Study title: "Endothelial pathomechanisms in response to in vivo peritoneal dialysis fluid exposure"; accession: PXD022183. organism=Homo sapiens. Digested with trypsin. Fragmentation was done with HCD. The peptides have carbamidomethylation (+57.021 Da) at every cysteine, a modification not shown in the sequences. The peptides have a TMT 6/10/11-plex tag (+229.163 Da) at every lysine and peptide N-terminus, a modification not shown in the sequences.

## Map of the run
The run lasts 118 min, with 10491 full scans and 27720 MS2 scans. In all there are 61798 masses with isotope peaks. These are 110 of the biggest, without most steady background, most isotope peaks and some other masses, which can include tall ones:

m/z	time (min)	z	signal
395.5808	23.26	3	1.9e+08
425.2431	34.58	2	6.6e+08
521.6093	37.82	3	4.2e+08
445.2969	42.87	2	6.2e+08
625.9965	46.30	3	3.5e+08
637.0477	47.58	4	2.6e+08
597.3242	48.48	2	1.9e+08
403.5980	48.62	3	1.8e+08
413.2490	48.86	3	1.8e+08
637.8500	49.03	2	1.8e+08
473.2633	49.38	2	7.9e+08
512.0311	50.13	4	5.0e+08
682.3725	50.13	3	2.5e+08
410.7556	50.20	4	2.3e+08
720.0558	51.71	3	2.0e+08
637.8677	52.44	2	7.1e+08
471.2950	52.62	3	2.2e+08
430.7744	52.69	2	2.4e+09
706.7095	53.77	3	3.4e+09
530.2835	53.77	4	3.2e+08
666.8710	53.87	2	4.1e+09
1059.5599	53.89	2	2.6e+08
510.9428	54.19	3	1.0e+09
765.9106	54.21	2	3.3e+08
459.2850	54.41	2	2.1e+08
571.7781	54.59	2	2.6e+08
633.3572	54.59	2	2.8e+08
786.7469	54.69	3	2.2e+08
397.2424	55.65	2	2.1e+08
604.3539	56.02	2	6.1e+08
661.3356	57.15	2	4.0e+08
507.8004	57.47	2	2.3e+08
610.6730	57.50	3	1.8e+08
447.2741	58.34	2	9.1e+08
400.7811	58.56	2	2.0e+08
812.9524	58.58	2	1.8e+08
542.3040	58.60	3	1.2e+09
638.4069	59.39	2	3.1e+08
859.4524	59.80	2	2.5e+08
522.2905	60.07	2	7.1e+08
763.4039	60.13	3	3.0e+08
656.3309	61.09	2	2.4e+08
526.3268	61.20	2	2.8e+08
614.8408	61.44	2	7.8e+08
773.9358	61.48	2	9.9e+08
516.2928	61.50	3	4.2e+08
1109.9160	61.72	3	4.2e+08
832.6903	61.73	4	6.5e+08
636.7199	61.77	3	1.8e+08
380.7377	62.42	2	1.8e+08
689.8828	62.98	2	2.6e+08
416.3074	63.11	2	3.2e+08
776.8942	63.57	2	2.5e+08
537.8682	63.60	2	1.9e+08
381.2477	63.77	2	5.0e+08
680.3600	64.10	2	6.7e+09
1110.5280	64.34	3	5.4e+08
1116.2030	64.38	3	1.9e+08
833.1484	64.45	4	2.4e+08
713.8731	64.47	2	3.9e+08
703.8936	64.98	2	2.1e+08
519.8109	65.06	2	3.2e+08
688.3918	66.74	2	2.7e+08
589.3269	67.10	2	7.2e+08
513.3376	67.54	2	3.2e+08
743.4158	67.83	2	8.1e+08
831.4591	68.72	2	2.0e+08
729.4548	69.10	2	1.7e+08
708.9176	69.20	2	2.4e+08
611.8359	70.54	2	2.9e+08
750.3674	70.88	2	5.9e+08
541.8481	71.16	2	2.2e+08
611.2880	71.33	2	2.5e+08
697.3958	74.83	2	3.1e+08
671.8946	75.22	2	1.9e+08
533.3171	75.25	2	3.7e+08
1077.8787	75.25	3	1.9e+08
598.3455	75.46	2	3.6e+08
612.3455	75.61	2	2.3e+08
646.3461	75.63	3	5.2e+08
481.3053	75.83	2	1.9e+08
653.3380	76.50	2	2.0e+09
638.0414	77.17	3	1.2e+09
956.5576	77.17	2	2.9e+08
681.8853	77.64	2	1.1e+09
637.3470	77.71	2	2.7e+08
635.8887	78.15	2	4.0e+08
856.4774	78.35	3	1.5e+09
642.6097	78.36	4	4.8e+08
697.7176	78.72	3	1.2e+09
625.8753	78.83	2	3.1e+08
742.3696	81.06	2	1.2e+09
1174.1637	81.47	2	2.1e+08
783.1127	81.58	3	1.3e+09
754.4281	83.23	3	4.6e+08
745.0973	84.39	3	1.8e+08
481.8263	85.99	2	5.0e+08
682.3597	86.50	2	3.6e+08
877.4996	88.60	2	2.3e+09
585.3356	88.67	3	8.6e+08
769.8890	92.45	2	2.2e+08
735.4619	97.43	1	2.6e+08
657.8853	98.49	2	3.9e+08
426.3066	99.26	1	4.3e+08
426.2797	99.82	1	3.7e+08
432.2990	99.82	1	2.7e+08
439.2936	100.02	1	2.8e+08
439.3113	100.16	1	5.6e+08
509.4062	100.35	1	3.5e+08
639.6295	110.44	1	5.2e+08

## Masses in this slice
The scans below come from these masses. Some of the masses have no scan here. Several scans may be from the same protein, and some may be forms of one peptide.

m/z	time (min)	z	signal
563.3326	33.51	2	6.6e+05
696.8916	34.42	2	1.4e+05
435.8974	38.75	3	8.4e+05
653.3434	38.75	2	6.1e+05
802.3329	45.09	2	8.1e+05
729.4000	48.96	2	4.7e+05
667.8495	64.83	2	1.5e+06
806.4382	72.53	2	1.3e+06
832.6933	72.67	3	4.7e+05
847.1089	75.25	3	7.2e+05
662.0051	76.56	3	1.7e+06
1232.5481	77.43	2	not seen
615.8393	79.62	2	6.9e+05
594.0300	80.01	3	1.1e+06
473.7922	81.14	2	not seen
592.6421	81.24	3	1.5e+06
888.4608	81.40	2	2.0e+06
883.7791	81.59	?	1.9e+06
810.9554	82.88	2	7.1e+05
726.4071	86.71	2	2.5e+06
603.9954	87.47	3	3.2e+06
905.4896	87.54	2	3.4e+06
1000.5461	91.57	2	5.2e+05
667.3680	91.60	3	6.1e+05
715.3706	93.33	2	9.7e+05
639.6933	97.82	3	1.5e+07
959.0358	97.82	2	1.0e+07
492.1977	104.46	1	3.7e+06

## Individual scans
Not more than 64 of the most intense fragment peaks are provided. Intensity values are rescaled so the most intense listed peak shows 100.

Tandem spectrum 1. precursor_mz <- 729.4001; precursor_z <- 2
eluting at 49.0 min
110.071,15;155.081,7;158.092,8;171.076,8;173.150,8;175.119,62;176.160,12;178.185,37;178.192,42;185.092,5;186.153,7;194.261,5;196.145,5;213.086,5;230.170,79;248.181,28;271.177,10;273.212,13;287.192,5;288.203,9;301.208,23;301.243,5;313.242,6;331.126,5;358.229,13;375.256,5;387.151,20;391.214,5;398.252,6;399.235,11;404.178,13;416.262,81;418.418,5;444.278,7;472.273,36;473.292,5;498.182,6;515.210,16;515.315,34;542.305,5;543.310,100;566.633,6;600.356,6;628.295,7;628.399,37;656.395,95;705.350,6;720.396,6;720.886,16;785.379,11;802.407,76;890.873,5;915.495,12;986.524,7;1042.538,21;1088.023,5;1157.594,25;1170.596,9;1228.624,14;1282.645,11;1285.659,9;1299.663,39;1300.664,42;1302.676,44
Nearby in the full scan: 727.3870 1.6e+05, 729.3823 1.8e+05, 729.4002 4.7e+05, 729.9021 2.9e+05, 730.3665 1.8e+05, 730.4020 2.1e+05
Peak assignments: y1-17 at 158.092; y1 at 175.119; PS internal at 185.092; intact tag at 230.170; y2-17 at 271.177; a1 at 273.212; y2 at 288.203; b1 at 301.208; SDQ internal at 331.126; b2 at 358.229; PSSD internal at 387.151; y3-18 at 398.252; y3-17 at 399.235; y3 at 416.262; a3 at 444.278; b3 at 472.273; PSSDQ internal at 515.210; a4 at 515.315; b4 at 543.310; PSSDQI internal at 628.295; a5 at 628.399; b5 at 656.395; y6 at 705.350; p-18^2 at 720.396; p-17^2 at 720.886; y7-17 at 785.379; y7 at 802.407; y8 at 915.495; y9 at 986.524; b9 at 1042.538; y11 at 1157.594; b10 at 1170.596
Plausible peptides: {"AGNAIPSSDQIR": "99%"}
Source protein: Protein ERGIC-53 (LMAN1, P49257)

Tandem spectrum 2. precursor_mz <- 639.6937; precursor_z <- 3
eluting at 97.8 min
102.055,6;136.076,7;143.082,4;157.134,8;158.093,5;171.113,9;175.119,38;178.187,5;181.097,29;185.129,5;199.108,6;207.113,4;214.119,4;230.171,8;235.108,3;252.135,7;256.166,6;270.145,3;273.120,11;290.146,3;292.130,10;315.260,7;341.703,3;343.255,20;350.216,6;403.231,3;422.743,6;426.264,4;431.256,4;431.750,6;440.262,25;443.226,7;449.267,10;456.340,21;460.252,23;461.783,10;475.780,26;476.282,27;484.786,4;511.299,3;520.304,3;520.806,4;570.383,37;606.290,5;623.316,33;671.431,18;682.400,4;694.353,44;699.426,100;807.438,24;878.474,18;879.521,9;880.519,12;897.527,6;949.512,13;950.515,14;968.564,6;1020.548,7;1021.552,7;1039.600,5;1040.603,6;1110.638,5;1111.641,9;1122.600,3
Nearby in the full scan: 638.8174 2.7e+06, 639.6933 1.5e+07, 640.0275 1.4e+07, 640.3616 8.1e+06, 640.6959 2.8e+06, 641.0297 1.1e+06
Peak assignments: Imm-E at 102.055; Imm-Y at 136.076; AA internal at 143.082; AI-28 internal at 157.134; y1-17 at 158.093; GL internal at 171.113; y1 at 175.119; PT-18 internal at 181.097; AI internal at 185.129; PT internal at 199.108; AY-28 internal at 207.113; AAA internal at 214.119; intact tag at 230.171; AY internal at 235.108; PTA-18 internal at 252.135; AAI internal at 256.166; PTA internal at 270.145; y2-17 at 273.120; y2 at 290.146; AYG internal at 292.130; a1 at 315.260; b1 at 343.255; y3 at 403.231; y4-17 at 443.226; b2 at 456.340; y4 at 460.252; b3 at 570.383; y5-17 at 606.290; y5 at 623.316; a4 at 671.431; b4-17 at 682.400; y6 at 694.353; b4 at 699.426; y7 at 807.438; y8 at 878.474; b6-18 at 879.521; b6 at 897.527; y9 at 949.512; y9+i at 950.515; b7 at 968.564; y10 at 1020.548; y10+i at 1021.552; b8 at 1039.600; b8+i at 1040.603; b9 at 1110.638
Plausible peptides: {"IINEPTAAAIAYGLDR": "99%"}
Source protein: Heat shock 70 kDa protein 1A (HSPA1A, P0DMV8) (or a close relative)

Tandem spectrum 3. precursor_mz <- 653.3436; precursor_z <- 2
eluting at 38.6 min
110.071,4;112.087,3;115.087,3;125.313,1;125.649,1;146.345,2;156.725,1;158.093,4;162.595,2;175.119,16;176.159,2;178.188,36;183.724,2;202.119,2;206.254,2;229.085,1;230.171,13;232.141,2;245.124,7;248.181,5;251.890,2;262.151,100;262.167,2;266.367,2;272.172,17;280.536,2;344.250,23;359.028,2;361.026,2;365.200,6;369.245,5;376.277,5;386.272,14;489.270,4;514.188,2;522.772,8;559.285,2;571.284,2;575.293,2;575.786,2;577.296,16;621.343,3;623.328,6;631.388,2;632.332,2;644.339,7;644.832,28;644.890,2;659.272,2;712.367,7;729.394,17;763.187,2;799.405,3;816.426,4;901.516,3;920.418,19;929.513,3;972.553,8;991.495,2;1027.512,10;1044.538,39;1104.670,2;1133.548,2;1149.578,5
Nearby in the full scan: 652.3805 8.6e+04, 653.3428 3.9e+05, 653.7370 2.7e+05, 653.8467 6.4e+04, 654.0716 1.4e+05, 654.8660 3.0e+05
Peak assignments: Imm-R-17 at 112.087; y1-17 at 158.093; y1 at 175.119; intact tag at 230.171; y2-17 at 245.124; y2 at 262.151; b4^2 at 365.200; b1 at 386.272; b7^2 at 522.772; y5-18 at 559.285; y5 at 577.296; p-18^2 at 644.339; p-17^2 at 644.832; PMDSLD internal at 659.272; b4-17 at 712.367; b4 at 729.394; b5-17 at 799.405; b5 at 816.426; a6 at 901.516; y8 at 920.418; b6 at 929.513; b7-17 at 1027.512; b7 at 1044.538
Plausible peptides: {"RPMDSLDSR": "99%"}
Source protein: Signal transducer and activator of transcription 5A (STAT5A, P42229)

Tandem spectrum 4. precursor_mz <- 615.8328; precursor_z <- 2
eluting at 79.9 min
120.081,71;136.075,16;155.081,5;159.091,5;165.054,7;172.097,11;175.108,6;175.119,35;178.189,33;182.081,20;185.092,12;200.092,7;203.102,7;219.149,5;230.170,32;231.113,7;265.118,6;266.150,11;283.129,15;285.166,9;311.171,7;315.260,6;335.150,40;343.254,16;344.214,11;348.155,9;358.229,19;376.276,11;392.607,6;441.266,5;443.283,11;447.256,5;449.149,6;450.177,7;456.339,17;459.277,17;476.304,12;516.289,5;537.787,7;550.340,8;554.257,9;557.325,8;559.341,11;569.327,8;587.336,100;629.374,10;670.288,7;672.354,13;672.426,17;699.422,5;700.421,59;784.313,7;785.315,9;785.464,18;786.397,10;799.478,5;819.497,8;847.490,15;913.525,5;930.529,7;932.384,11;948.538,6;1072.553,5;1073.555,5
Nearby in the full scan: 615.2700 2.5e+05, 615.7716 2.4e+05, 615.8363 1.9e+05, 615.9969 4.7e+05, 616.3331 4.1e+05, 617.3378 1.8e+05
Peak assignments: Imm-F at 120.081; Imm-Y at 136.075; TT-28 internal at 175.108; y1 at 182.081; TT-18 internal at 185.092; TT internal at 203.102; intact tag at 230.170; y2-18 at 265.118; y2 at 283.129; b1 at 358.229; b2-18 at 441.266; b2 at 459.277; a3 at 559.341; b3-18 at 569.327; b3 at 587.336; a4 at 672.426; b4 at 700.421; a5 at 819.497; b5 at 847.490; b6-18 at 930.529; b6 at 948.538
Plausible peptides: {"QTQIFTTY": "99%"}
Source protein: Heat shock 70 kDa protein 1A (HSPA1A, P0DMV8) (or a close relative)

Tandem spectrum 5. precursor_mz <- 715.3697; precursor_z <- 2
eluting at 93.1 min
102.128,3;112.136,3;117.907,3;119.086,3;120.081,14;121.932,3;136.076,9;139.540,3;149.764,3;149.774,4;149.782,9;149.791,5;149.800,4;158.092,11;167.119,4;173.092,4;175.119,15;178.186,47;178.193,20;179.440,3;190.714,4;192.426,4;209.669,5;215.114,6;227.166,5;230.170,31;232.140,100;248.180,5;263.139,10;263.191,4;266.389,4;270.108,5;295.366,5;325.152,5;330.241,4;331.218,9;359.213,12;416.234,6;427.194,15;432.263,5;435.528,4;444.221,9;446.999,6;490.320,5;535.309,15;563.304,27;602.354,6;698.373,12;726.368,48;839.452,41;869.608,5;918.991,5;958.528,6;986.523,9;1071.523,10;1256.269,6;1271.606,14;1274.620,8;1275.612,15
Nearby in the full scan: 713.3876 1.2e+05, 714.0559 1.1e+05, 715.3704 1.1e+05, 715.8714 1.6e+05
Peak assignments: Imm-F at 120.081; Imm-Y at 136.076; y1-17 at 158.092; y1 at 175.119; y2-17 at 215.114; intact tag at 230.170; y2 at 232.140; PDG internal at 270.108; a1 at 331.218; b1 at 359.213; b2 at 416.234; y4-17 at 427.194; y4 at 444.221; a3 at 535.309; b3 at 563.304; a4 at 698.373; b4 at 726.368; b5 at 839.452; a6 at 958.528; b6 at 986.523; y9 at 1071.523
Plausible peptides: {"EGFYLFPDGR": "99%"}
Source protein: E3 ubiquitin-protein ligase CBL (CBL, P22681)

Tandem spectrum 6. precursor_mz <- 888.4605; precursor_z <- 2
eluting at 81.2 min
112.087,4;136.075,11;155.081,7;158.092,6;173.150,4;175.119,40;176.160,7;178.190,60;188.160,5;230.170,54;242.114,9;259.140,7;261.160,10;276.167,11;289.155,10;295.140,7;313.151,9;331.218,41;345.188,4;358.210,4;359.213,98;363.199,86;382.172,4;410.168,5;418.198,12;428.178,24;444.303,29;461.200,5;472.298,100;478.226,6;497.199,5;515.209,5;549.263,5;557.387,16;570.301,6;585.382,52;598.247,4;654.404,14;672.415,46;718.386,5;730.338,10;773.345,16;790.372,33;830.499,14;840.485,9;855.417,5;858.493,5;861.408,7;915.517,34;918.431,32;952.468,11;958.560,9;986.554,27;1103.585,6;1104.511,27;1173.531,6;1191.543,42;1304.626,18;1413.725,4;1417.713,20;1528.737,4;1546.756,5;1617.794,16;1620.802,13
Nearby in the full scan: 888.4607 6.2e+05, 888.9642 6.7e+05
Peak assignments: Imm-R-17 at 112.087; PG internal at 155.081; y1-17 at 158.092; y1 at 175.119; intact tag at 230.170; PGS internal at 242.114; y2-17 at 259.140; y2 at 276.167; APGS internal at 313.151; a1 at 331.218; y3-18 at 345.188; b1 at 359.213; y3 at 363.199; PGSAD internal at 428.178; a2 at 444.303; y4-17 at 461.200; b2 at 472.298; y4 at 478.226; PGSADS internal at 515.209; y5 at 549.263; a3 at 557.387; b3 at 585.382; b4-18 at 654.404; b4 at 672.415; y8-17 at 773.345; y8 at 790.372; a5 at 830.499; b5-18 at 840.485; b5 at 858.493; y9 at 861.408; b6 at 915.517; y10 at 918.431; a7 at 958.560; b7 at 986.554; y11 at 1104.511; y12-18 at 1173.531; y12 at 1191.543; y13 at 1304.626; b12 at 1413.725; y14 at 1417.713
Plausible peptides: {"ELISWGAPGSADSTR": "99%"}
Source protein: Antigen peptide transporter 1 (TAP1, Q03518)

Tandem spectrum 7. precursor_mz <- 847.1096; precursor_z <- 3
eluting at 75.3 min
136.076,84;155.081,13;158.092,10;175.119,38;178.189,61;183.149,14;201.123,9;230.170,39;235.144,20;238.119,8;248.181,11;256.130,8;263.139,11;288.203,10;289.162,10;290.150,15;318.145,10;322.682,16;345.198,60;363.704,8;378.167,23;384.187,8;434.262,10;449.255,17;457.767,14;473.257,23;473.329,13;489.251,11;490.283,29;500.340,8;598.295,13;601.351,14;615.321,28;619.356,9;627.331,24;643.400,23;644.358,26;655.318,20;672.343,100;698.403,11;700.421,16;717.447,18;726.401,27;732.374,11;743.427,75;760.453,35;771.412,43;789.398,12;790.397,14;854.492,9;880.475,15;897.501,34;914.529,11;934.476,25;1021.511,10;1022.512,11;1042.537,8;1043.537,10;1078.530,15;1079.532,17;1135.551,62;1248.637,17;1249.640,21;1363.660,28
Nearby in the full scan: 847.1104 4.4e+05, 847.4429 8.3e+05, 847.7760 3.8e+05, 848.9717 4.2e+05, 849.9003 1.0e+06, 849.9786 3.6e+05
Peak assignments: none
Plausible peptides: unidentified

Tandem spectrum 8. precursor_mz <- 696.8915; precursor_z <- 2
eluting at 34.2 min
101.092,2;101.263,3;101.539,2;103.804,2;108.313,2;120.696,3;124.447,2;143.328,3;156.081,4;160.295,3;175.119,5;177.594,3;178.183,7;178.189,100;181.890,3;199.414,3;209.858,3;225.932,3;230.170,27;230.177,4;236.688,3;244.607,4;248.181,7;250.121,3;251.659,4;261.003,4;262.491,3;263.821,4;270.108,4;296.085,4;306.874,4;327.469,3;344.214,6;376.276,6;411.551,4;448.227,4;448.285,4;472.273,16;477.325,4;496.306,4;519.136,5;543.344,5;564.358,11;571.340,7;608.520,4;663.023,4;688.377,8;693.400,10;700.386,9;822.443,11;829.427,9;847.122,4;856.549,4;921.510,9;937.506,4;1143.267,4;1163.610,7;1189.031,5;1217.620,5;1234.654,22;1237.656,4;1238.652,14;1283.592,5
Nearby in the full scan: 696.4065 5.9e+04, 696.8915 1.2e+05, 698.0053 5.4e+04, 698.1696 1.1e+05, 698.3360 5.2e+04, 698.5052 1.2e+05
Peak assignments: intact tag at 230.170; b1 at 344.214; y1 at 376.276; b2 at 472.273; y2 at 477.325; a3 at 543.344; y3 at 564.358; b3 at 571.340; p-17^2 at 688.377; y4 at 693.400; b4 at 700.386; y5 at 822.443; b5 at 829.427; y6 at 921.510
Plausible peptides: {"NQVEESTK": "99%"}
Source protein: Sarcolemmal membrane-associated protein (SLMAP, Q14BN4)

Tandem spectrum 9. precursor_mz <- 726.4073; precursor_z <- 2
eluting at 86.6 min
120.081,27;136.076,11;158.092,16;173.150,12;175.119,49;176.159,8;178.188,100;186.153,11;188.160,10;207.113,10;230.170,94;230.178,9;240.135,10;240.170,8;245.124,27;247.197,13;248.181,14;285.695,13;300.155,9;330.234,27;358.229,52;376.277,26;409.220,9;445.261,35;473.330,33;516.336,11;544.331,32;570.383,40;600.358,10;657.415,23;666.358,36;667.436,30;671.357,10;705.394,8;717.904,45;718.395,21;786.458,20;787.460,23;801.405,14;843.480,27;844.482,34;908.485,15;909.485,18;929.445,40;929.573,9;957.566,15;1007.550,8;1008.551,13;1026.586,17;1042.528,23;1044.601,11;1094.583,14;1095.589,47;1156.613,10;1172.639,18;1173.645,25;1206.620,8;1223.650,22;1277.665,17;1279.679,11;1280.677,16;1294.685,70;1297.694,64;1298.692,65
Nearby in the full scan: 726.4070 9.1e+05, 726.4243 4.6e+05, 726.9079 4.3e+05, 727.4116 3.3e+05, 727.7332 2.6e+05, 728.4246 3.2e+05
Peak assignments: Imm-F at 120.081; y1-17 at 158.092; y1 at 175.119; intact tag at 230.170; y2-17 at 245.124; LEG internal at 300.155; a1 at 330.234; b1 at 358.229; y3 at 409.220; b2 at 445.261; a3 at 516.336; b3 at 544.331; b4 at 657.415; y6 at 666.358; b5 at 786.458; b6 at 843.480; y8 at 908.485; y8+i at 909.485; y9 at 1007.550; y10 at 1094.583; b9-17 at 1173.645
Plausible peptides: {"QSVLEGLSFSR": "99%"}
Source protein: Constitutive coactivator of PPAR-gamma-like protein 1 (FAM120A, Q9NZB2)

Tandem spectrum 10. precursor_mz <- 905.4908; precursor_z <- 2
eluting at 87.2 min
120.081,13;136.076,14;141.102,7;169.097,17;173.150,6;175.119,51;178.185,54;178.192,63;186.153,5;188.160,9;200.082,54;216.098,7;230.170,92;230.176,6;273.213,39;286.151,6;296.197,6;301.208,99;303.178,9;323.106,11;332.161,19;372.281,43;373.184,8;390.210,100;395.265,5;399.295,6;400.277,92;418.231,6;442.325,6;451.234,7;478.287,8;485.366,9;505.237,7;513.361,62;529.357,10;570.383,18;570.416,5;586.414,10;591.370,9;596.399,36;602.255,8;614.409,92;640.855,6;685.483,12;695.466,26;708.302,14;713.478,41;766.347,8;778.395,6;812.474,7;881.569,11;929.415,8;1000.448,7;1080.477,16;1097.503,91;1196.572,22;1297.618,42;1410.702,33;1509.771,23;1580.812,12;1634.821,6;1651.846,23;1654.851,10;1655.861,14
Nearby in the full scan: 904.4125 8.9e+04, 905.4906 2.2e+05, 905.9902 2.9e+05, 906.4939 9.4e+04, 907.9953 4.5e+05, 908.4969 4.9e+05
Peak assignments: Imm-F at 120.081; Imm-Y at 136.076; PA-28 internal at 141.102; PA internal at 169.097; y1 at 175.119; SQ internal at 216.098; intact tag at 230.170; a1 at 273.213; y2-17 at 286.151; b1 at 301.208; y2 at 303.178; PAY internal at 332.161; a2 at 372.281; y3-17 at 373.184; y3 at 390.210; b2 at 400.277; a3 at 485.366; y4 at 505.237; b3 at 513.361; a4 at 586.414; b4-18 at 596.399; y5-17 at 602.255; b4 at 614.409; a5 at 685.483; b5-18 at 695.466; PAYFND internal at 708.302; b5 at 713.478; y6 at 766.347; b7 at 881.569; y7 at 929.415; y8 at 1000.448; y9-17 at 1080.477; y9 at 1097.503; y10 at 1196.572; y11 at 1297.618; y12 at 1410.702; y13 at 1509.771
Plausible peptides: {"AVITVPAYFNDSQR": "99%"}
Source protein: Heat shock 70 kDa protein 1A (HSPA1A, P0DMV8) (or a close relative)

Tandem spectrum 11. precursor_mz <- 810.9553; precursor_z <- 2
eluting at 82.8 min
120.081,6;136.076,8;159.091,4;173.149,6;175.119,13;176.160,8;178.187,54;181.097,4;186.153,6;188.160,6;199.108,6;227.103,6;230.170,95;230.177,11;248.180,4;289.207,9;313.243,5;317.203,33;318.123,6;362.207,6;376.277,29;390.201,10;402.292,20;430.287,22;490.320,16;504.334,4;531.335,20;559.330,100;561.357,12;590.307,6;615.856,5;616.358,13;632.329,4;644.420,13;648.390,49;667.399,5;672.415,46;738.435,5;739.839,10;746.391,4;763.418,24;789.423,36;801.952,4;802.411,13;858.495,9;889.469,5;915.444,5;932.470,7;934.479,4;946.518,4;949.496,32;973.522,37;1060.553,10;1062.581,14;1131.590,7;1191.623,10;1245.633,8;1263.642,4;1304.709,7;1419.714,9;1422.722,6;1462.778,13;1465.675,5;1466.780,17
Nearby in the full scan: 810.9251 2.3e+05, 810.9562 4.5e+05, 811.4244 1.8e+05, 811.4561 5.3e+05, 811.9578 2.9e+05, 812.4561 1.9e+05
Peak assignments: Imm-W at 159.091; intact tag at 230.170; a1 at 289.207; b1 at 317.203; y1 at 376.277; a2 at 402.292; b2 at 430.287; y2 at 490.320; a3 at 531.335; b3 at 559.330; y3 at 561.357; a4 at 644.420; y4 at 648.390; b4 at 672.415; y5-17 at 746.391; y5 at 763.418; p-18^2 at 801.952; b5 at 858.495; y6-17 at 932.470; y6 at 949.496; b6 at 973.522; b7 at 1060.553; y7 at 1062.581; b8 at 1131.590; y8 at 1191.623; b9 at 1245.633; y9 at 1304.709
Plausible peptides: {"SIEIWDSANK": "99%"}
Source protein: Myosin light chain kinase, smooth muscle (MYLK, Q15746)

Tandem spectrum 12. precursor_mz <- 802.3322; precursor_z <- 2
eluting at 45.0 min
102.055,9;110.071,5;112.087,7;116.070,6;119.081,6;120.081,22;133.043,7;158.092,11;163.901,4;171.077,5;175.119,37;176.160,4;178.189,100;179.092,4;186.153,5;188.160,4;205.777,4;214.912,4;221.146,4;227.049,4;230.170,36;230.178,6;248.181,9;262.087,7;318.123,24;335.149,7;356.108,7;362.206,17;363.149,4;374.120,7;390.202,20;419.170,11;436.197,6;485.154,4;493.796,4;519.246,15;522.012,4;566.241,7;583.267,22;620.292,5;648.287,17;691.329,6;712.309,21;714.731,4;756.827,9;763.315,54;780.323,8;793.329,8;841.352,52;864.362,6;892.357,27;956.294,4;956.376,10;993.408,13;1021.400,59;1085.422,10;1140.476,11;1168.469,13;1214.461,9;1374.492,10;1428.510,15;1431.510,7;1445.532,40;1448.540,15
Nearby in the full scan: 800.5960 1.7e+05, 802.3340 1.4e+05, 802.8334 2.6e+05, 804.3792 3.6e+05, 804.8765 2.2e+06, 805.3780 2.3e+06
Peak assignments: Imm-E at 102.055; Imm-R-17 at 112.087; Imm-F at 120.081; Imm-C(cam) at 133.043; y1-17 at 158.092; y1 at 175.119; intact tag at 230.170; TC internal at 262.087; y2-17 at 318.123; y2 at 335.149; EED-18 internal at 356.108; a1 at 362.206; EED internal at 374.120; b1 at 390.202; y3-17 at 419.170; y3 at 436.197; b2 at 519.246; y4-17 at 566.241; y4 at 583.267; a3 at 620.292; b3 at 648.287; y5 at 712.309; b4 at 763.315; p-18^2 at 793.329; y6 at 841.352; a5 at 864.362; b5 at 892.357; y7 at 956.376; a6 at 993.408; b6 at 1021.400; y8 at 1085.422; a7 at 1140.476; b7 at 1168.469; y9 at 1214.461
Plausible peptides: {"CEEDEEFTCR": "99%"}
Source protein: Plasminogen (PLG, P00747)

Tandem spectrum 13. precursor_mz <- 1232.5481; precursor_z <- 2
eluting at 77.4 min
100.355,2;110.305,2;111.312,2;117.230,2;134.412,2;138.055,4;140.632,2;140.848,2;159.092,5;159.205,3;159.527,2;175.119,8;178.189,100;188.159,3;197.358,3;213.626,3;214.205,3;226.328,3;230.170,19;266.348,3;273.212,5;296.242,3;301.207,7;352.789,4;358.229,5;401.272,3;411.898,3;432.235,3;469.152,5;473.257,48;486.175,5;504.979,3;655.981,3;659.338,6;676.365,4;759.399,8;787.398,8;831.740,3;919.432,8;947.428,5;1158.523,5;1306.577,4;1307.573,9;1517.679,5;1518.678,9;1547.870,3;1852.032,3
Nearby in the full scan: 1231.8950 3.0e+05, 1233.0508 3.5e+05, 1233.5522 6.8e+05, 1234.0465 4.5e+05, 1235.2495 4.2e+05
Peak assignments: Imm-W at 159.092; y1 at 175.119; intact tag at 230.170; a1 at 273.212; b1 at 301.207; b2 at 358.229; y3 at 432.235; b3 at 473.257; PGCGN internal at 486.175; b4 at 659.338; a5 at 759.399; b5 at 787.398; a6 at 919.432; b6 at 947.428; b8 at 1158.523; y11 at 1306.577; y13 at 1517.679; y13+i at 1518.678
Plausible peptides: {"AGDWQCPNPGCGNQNFAWR": "99%"}
Source protein: RNA-binding protein EWS (EWSR1, Q01844)

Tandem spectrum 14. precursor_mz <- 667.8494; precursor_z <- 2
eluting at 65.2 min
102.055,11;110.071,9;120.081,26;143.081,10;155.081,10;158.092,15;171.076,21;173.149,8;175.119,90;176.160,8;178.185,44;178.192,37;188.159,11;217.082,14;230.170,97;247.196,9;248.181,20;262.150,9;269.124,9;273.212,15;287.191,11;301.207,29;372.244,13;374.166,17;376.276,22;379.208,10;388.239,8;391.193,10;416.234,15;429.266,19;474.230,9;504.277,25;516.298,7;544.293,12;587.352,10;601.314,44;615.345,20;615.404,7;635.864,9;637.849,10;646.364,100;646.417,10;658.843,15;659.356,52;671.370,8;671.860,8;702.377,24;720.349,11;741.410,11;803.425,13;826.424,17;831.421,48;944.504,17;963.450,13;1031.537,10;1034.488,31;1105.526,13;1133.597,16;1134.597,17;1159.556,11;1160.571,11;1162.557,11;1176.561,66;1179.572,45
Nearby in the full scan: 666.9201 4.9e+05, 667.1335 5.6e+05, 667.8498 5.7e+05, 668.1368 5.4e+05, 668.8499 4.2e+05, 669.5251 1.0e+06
Peak assignments: Imm-E at 102.055; y1-17 at 158.092; y1 at 175.119; intact tag at 230.170; a1 at 273.212; b1 at 301.207; b2 at 372.244; y3-17 at 374.166; y3 at 391.193; b3 at 429.266; y4 at 504.277; a4 at 587.352; b4 at 615.345; p-18^2 at 658.843; b5 at 702.377; y6 at 720.349; a6 at 803.425; b6 at 831.421; b7 at 944.504; y8 at 963.450; b8 at 1031.537; y9 at 1034.488; b9 at 1160.571
Plausible peptides: {"AAGWSELSER": "99%"}
Source protein: Pterin-4-alpha-carbinolamine dehydratase 2 (PCBD2, Q9H0N5)

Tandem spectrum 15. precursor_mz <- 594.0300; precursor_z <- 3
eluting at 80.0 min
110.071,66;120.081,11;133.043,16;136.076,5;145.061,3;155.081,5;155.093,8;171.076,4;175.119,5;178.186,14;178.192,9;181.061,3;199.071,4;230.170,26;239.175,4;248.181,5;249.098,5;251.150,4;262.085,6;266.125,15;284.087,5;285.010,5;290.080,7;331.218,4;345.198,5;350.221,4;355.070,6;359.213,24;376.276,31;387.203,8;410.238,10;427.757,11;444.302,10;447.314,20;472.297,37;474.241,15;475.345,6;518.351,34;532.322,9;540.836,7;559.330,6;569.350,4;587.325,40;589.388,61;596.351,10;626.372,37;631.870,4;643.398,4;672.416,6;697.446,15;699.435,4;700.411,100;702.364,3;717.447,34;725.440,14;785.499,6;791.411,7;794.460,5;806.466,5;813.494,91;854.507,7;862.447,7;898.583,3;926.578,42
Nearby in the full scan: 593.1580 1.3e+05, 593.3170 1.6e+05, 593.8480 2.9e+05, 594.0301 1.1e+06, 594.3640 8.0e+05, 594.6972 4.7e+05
Peak assignments: Imm-H at 110.071; intact tag at 230.170; LH internal at 251.150; HQ internal at 266.125; b1 at 345.198; y1 at 376.276; y6^2 at 427.757; y2 at 447.314; b2 at 474.241; y3 at 518.351; b7^2 at 532.322; y8^2 at 540.836; a3 at 559.330; b3 at 587.325; y4 at 589.388; b8^2 at 596.351; b9^2 at 631.870; a4 at 672.416; b4 at 700.411; y5 at 717.447; a5 at 785.499; b5 at 813.494; y6 at 854.507; a6 at 898.583; b6 at 926.578
Plausible peptides: {"DEILLLHQAAAK": "99%"}
Source protein: Sarcolemmal membrane-associated protein (SLMAP, Q14BN4)

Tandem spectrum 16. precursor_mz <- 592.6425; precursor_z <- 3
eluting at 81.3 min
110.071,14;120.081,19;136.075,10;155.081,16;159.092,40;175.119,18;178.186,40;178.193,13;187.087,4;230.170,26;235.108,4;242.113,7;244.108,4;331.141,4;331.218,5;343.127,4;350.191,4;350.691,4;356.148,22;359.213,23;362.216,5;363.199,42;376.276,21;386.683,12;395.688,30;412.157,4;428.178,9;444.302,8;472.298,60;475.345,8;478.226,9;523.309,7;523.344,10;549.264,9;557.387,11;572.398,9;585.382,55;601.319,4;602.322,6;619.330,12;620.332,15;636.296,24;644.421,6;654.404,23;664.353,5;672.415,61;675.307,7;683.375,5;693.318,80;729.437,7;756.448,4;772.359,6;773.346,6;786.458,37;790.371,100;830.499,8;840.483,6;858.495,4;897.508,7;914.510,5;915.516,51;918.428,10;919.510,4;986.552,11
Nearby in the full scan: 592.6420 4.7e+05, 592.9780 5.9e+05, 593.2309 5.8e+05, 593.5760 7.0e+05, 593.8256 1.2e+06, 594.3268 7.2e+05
Same neutral mass as scan 6, at another charge and at about the same time. The peaks in common include that scan's b6, b7, y1, y3, y4, y5, y8 and y10.
Peak assignments: PG internal at 155.081; Imm-W at 159.092; y1 at 175.119; intact tag at 230.170; PGS internal at 242.113; WG internal at 244.108; SWG internal at 331.141; a1 at 331.218; b1 at 359.213; y3 at 363.199; y8-18^2 at 386.683; y8^2 at 395.688; PGSAD internal at 428.178; a2 at 444.302; b2 at 472.298; y4 at 478.226; y5 at 549.264; a3 at 557.387; b3 at 585.382; y6 at 636.296; a4 at 644.421; b4-18 at 654.404; b4 at 672.415; y7-18 at 675.307; y7 at 693.318; y8-18 at 772.359; y8-17 at 773.346; y8 at 790.371; a5 at 830.499; b5-18 at 840.483; b5 at 858.495; b6-18 at 897.508; b6 at 915.516; y10 at 918.428; b7 at 986.552
Plausible peptides: {"ELISWGAPGSADSTR": "99%"}
Source protein: Antigen peptide transporter 1 (TAP1, Q03518)

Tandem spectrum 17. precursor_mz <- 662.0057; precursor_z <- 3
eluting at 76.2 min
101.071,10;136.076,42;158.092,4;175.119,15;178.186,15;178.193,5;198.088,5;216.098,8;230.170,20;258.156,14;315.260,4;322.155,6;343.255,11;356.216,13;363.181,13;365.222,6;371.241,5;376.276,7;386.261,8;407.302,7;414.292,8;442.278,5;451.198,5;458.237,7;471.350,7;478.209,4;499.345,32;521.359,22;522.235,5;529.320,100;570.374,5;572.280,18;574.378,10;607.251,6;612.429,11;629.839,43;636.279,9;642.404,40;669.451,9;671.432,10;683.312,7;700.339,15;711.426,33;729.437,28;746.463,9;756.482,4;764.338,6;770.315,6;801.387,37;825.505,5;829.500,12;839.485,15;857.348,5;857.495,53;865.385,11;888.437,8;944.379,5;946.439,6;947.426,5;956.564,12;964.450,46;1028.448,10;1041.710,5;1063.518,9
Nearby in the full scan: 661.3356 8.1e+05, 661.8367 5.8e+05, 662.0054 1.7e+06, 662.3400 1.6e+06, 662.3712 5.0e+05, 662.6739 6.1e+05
Peak assignments: Imm-Q at 101.071; Imm-Y at 136.076; y1-17 at 158.092; y1 at 175.119; SQ-18 internal at 198.088; SQ internal at 216.098; intact tag at 230.170; y2-64 at 258.156; a1 at 315.260; y2 at 322.155; b1 at 343.255; b2 at 414.292; y3 at 451.198; y4-64 at 458.237; y4 at 522.235; b3 at 529.320; y5-64 at 572.280; y5 at 636.279; b4 at 642.404; y6-64 at 700.339; b5-18 at 711.426; b5 at 729.437; y6 at 764.338; y7-64 at 801.387; a6 at 829.500; b6-18 at 839.485; b6 at 857.495; y7 at 865.385; b7 at 956.564; y8-64 at 964.450; y8 at 1028.448; y9-64 at 1063.518
Plausible peptides: {"IADISQVYTQNAEM[Oxidation]R": "99%"}
Source protein: Proteasome subunit alpha type-6 (PSMA6, P60900)

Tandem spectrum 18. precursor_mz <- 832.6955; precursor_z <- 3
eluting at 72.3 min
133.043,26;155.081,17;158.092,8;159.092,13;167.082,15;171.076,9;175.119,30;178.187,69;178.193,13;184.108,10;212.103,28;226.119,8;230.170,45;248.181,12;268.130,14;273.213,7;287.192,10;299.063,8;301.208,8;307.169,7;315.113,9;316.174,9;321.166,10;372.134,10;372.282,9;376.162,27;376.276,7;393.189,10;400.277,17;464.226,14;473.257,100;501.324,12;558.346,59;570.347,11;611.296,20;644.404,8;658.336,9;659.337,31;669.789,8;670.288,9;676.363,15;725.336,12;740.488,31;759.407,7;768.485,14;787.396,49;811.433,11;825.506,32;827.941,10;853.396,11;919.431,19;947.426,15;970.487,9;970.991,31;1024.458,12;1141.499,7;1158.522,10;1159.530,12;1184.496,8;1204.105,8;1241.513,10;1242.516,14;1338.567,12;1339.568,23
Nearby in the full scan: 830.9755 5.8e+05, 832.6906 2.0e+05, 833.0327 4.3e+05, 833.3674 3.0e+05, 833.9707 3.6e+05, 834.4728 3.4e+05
Compared with scan 13, this peptide measures about 31.98 Da heavier. Shared peaks include scan 13's b1, b3, b4, b5, b6, b8 and y1. Moved by the same mass: that scan's y3 to 464.226, y11 to 1338.567.
Peak assignments: Imm-C(cam) at 133.043; y1-17 at 158.092; Imm-W at 159.092; y1 at 175.119; intact tag at 230.170; a1 at 273.213; b1 at 301.208; PGC internal at 315.113; CPN internal at 372.134; y2-17 at 376.162; y2 at 393.189; y3 at 464.226; b3 at 473.257; y4 at 611.296; b4 at 659.337; y11^2 at 669.789; y11^2+i at 670.288; y5 at 725.336; b5 at 787.396; y6 at 853.396; a6 at 919.431; b6 at 947.426; y8 at 1024.458; b8-17 at 1141.499; b8 at 1158.522; b8+i at 1159.530; y9 at 1184.496; y10 at 1241.513; y10+i at 1242.516; y11 at 1338.567
Plausible peptides: {"AGDWQCPNPGCGNQNFAW[Dioxidation]R": "90%"}
Source protein: RNA-binding protein EWS (EWSR1, Q01844)

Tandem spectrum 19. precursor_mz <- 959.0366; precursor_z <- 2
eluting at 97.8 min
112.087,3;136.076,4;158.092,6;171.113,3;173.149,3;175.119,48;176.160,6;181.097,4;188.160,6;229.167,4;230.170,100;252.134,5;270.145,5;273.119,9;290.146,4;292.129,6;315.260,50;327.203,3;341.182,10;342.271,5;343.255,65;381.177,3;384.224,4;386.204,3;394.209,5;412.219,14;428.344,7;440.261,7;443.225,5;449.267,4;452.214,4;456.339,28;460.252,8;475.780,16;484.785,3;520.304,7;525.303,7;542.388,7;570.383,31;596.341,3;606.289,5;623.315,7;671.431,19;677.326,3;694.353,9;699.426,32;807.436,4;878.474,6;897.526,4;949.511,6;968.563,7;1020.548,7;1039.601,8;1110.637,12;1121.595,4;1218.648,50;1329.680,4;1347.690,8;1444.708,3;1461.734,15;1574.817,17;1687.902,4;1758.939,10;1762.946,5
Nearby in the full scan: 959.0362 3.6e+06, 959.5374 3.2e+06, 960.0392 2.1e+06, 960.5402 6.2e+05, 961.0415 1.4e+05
Same neutral mass as scan 2, at another charge and at about the same time. The peaks in common include scan 2's y2, y4, y5, y6, y7, y8, y9 and y10.
Peak assignments: Imm-R-17 at 112.087; Imm-Y at 136.076; y1-17 at 158.092; GL internal at 171.113; y1 at 175.119; intact tag at 230.170; PTA-18 internal at 252.134; PTA internal at 270.145; y2-17 at 273.119; y2 at 290.146; AYG internal at 292.129; a1 at 315.260; AAAI internal at 327.203; PTAA internal at 341.182; b1 at 343.255; y3-17 at 386.204; PTAAA internal at 412.219; a2 at 428.344; y4-17 at 443.225; b2 at 456.339; y4 at 460.252; PTAAAI internal at 525.303; a3 at 542.388; b3 at 570.383; y5-17 at 606.289; y5 at 623.315; a4 at 671.431; y6-17 at 677.326; y6 at 694.353; b4 at 699.426; y7 at 807.436; y8 at 878.474; b6 at 897.526; y9 at 949.511; b7 at 968.563; y10 at 1020.548; b8 at 1039.601; b9 at 1110.637; y11 at 1121.595; y12 at 1218.648; y13-18 at 1329.680; y13 at 1347.690; y14-17 at 1444.708; y14 at 1461.734; y15 at 1574.817
Plausible peptides: {"IINEPTAAAIAYGLDR": "99%"}
Source protein: Heat shock 70 kDa protein 1A (HSPA1A, P0DMV8) (or a close relative)

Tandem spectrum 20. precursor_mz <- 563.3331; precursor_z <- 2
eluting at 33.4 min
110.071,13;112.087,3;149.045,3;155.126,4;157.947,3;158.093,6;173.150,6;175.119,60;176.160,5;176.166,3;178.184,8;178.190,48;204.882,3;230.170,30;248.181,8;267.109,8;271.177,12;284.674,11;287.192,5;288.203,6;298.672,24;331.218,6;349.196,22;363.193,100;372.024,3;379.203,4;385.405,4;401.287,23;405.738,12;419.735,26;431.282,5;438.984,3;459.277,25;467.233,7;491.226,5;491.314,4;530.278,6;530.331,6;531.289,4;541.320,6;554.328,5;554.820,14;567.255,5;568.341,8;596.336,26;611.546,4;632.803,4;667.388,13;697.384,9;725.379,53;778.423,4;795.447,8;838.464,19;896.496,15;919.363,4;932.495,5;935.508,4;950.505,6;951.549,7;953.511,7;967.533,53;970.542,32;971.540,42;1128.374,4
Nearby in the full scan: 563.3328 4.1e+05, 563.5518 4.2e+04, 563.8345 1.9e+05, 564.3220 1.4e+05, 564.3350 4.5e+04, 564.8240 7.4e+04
Peak assignments: Imm-H at 110.071; Imm-R-17 at 112.087; y1-17 at 158.093; y1 at 175.119; intact tag at 230.170; HE internal at 267.109; y2-17 at 271.177; y2 at 288.203; b1 at 331.218; b4^2 at 363.193; y3 at 401.287; b5^2 at 419.735; a2 at 431.282; b2 at 459.277; y4 at 530.331; p-18^2 at 554.328; p-17^2 at 554.820; a3 at 568.341; b3 at 596.336; y5 at 667.388; a4 at 697.384; b4 at 725.379; y6-17 at 778.423; y6 at 795.447; b5 at 838.464; b6 at 951.549
Plausible peptides: {"TQHEILR": "99%"}
Source protein: Protein ERGIC-53 (LMAN1, P49257)

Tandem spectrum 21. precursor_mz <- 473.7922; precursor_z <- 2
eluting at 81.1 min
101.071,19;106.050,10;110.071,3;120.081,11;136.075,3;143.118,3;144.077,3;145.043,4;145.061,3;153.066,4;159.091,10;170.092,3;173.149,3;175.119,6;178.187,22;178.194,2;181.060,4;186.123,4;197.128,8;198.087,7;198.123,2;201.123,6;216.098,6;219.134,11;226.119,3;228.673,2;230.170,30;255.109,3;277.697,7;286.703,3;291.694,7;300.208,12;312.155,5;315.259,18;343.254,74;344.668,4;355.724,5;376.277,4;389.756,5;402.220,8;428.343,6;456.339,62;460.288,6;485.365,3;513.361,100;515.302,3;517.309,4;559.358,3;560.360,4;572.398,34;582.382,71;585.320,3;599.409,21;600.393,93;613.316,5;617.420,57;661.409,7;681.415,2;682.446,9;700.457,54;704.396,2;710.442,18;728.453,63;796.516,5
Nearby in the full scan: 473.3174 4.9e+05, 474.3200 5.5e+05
Peak assignments: Imm-Q at 101.071; y1 at 106.050; GS internal at 145.061; SQ-18 internal at 198.087; y2-18 at 201.123; SQ internal at 216.098; y2 at 219.134; intact tag at 230.170; a1 at 315.259; b1 at 343.254; a2 at 428.343; b2 at 456.339; a3 at 485.365; b3 at 513.361; a4 at 572.398; b4-18 at 582.382; b4 at 600.393; a5 at 700.457; b5-18 at 710.442; b5 at 728.453
Plausible peptides: {"LLGSQLS": "80%"}
Source protein: Ubiquilin-4 (UBQLN4, Q9NRR5), if the peptide is right

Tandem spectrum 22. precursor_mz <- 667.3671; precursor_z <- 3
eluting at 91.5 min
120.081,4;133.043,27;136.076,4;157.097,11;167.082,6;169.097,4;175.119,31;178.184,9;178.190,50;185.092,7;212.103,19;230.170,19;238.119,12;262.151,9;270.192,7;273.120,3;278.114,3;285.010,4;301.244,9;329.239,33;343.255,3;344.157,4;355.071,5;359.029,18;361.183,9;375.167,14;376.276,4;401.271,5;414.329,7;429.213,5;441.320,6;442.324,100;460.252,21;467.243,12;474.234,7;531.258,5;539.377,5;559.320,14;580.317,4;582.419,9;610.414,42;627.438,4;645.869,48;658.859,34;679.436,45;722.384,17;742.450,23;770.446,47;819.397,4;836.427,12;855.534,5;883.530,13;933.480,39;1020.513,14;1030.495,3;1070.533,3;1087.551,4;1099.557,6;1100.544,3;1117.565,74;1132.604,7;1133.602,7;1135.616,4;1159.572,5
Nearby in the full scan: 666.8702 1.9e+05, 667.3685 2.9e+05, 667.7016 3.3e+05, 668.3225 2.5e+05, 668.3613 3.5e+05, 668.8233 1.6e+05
Peak assignments: Imm-C(cam) at 133.043; Imm-Y at 136.076; PS-28 internal at 157.097; PS-18 internal at 167.082; PA internal at 169.097; y1 at 175.119; PS internal at 185.092; PN internal at 212.103; intact tag at 230.170; y2-17 at 273.120; NY internal at 278.114; a1 at 301.244; b1 at 329.239; y3-17 at 344.157; y3 at 361.183; PNY internal at 375.167; a2 at 414.329; b2 at 442.324; y4 at 460.252; y8^2 at 467.243; PNYV internal at 474.234; b3 at 539.377; y5 at 559.320; a4 at 582.419; b4 at 610.414; y6 at 722.384; a5 at 742.450; b5 at 770.446; y7-17 at 819.397; y7 at 836.427; a6 at 855.534; b6 at 883.530; y8 at 933.480; y9 at 1020.513; y10-18 at 1099.557; y10-17 at 1100.544; y10 at 1117.565
Plausible peptides: {"VIPACLPSPNYVVADR": "99%"}
Source protein: Plasminogen (PLG, P00747)

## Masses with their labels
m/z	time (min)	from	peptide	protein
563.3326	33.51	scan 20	TQHEILR	LMAN1
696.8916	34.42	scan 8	NQVEESTK	SLMAP
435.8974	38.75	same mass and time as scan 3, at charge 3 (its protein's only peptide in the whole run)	RPMDSLDSR	STAT5A (rests on one peptide)
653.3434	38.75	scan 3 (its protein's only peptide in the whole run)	RPMDSLDSR	STAT5A (rests on one peptide)
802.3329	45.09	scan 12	CEEDEEFTCR	PLG
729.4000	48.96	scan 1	AGNAIPSSDQIR	LMAN1
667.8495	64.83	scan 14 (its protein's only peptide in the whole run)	AAGWSELSER	PCBD2 (rests on one peptide)
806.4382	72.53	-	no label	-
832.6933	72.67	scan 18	AGDWQCPNPGCGNQNFAW[Dioxidation]R	EWSR1
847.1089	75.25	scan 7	no label	-
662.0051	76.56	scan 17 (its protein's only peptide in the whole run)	IADISQVYTQNAEM[Oxidation]R	PSMA6 (rests on one peptide)
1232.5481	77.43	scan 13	AGDWQCPNPGCGNQNFAWR	EWSR1
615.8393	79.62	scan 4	QTQIFTTY	HSPA1A (or a close relative)
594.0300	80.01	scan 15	DEILLLHQAAAK	SLMAP
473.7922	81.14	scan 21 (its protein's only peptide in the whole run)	LLGSQLS (uncertain)	UBQLN4, if the peptide is right (rests on one peptide)
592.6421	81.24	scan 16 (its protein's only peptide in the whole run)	ELISWGAPGSADSTR	TAP1 (rests on one peptide)
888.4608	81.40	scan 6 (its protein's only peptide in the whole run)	ELISWGAPGSADSTR	TAP1 (rests on one peptide)
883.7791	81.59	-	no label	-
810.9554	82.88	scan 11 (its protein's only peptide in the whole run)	SIEIWDSANK	MYLK (rests on one peptide)
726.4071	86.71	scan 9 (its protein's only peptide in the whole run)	QSVLEGLSFSR	FAM120A (rests on one peptide)
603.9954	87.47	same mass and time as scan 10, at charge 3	AVITVPAYFNDSQR	HSPA1A (or a close relative)
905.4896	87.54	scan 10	AVITVPAYFNDSQR	HSPA1A (or a close relative)
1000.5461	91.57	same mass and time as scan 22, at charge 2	VIPACLPSPNYVVADR	PLG
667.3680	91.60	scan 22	VIPACLPSPNYVVADR	PLG
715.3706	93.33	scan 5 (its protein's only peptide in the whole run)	EGFYLFPDGR	CBL (rests on one peptide)
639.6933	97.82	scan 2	IINEPTAAAIAYGLDR	HSPA1A (or a close relative)
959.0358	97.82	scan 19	IINEPTAAAIAYGLDR	HSPA1A (or a close relative)
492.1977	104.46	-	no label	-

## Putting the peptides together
- Scans 1 and 20: 2 peptides of Protein ERGIC-53 (LMAN1, P49257). These scans cover residues 70-81 and 395-401 of its 510 residues.
- Scans 2, 4, 10 and 19: 3 peptides of Heat shock 70 kDa protein 1A (HSPA1A, P0DMV8). These scans cover residues 142-155, 172-187 and 424-431 of its 641 residues. Each could also come from a close relative.
- Scans 8 and 15: 2 peptides of Sarcolemmal membrane-associated protein (SLMAP, Q14BN4). These scans cover residues 536-543 and 582-593 of its 828 residues.
- Scans 12 and 22: 2 peptides of Plasminogen (PLG, P00747). These scans cover residues 53-62 and 681-696 of its 810 residues.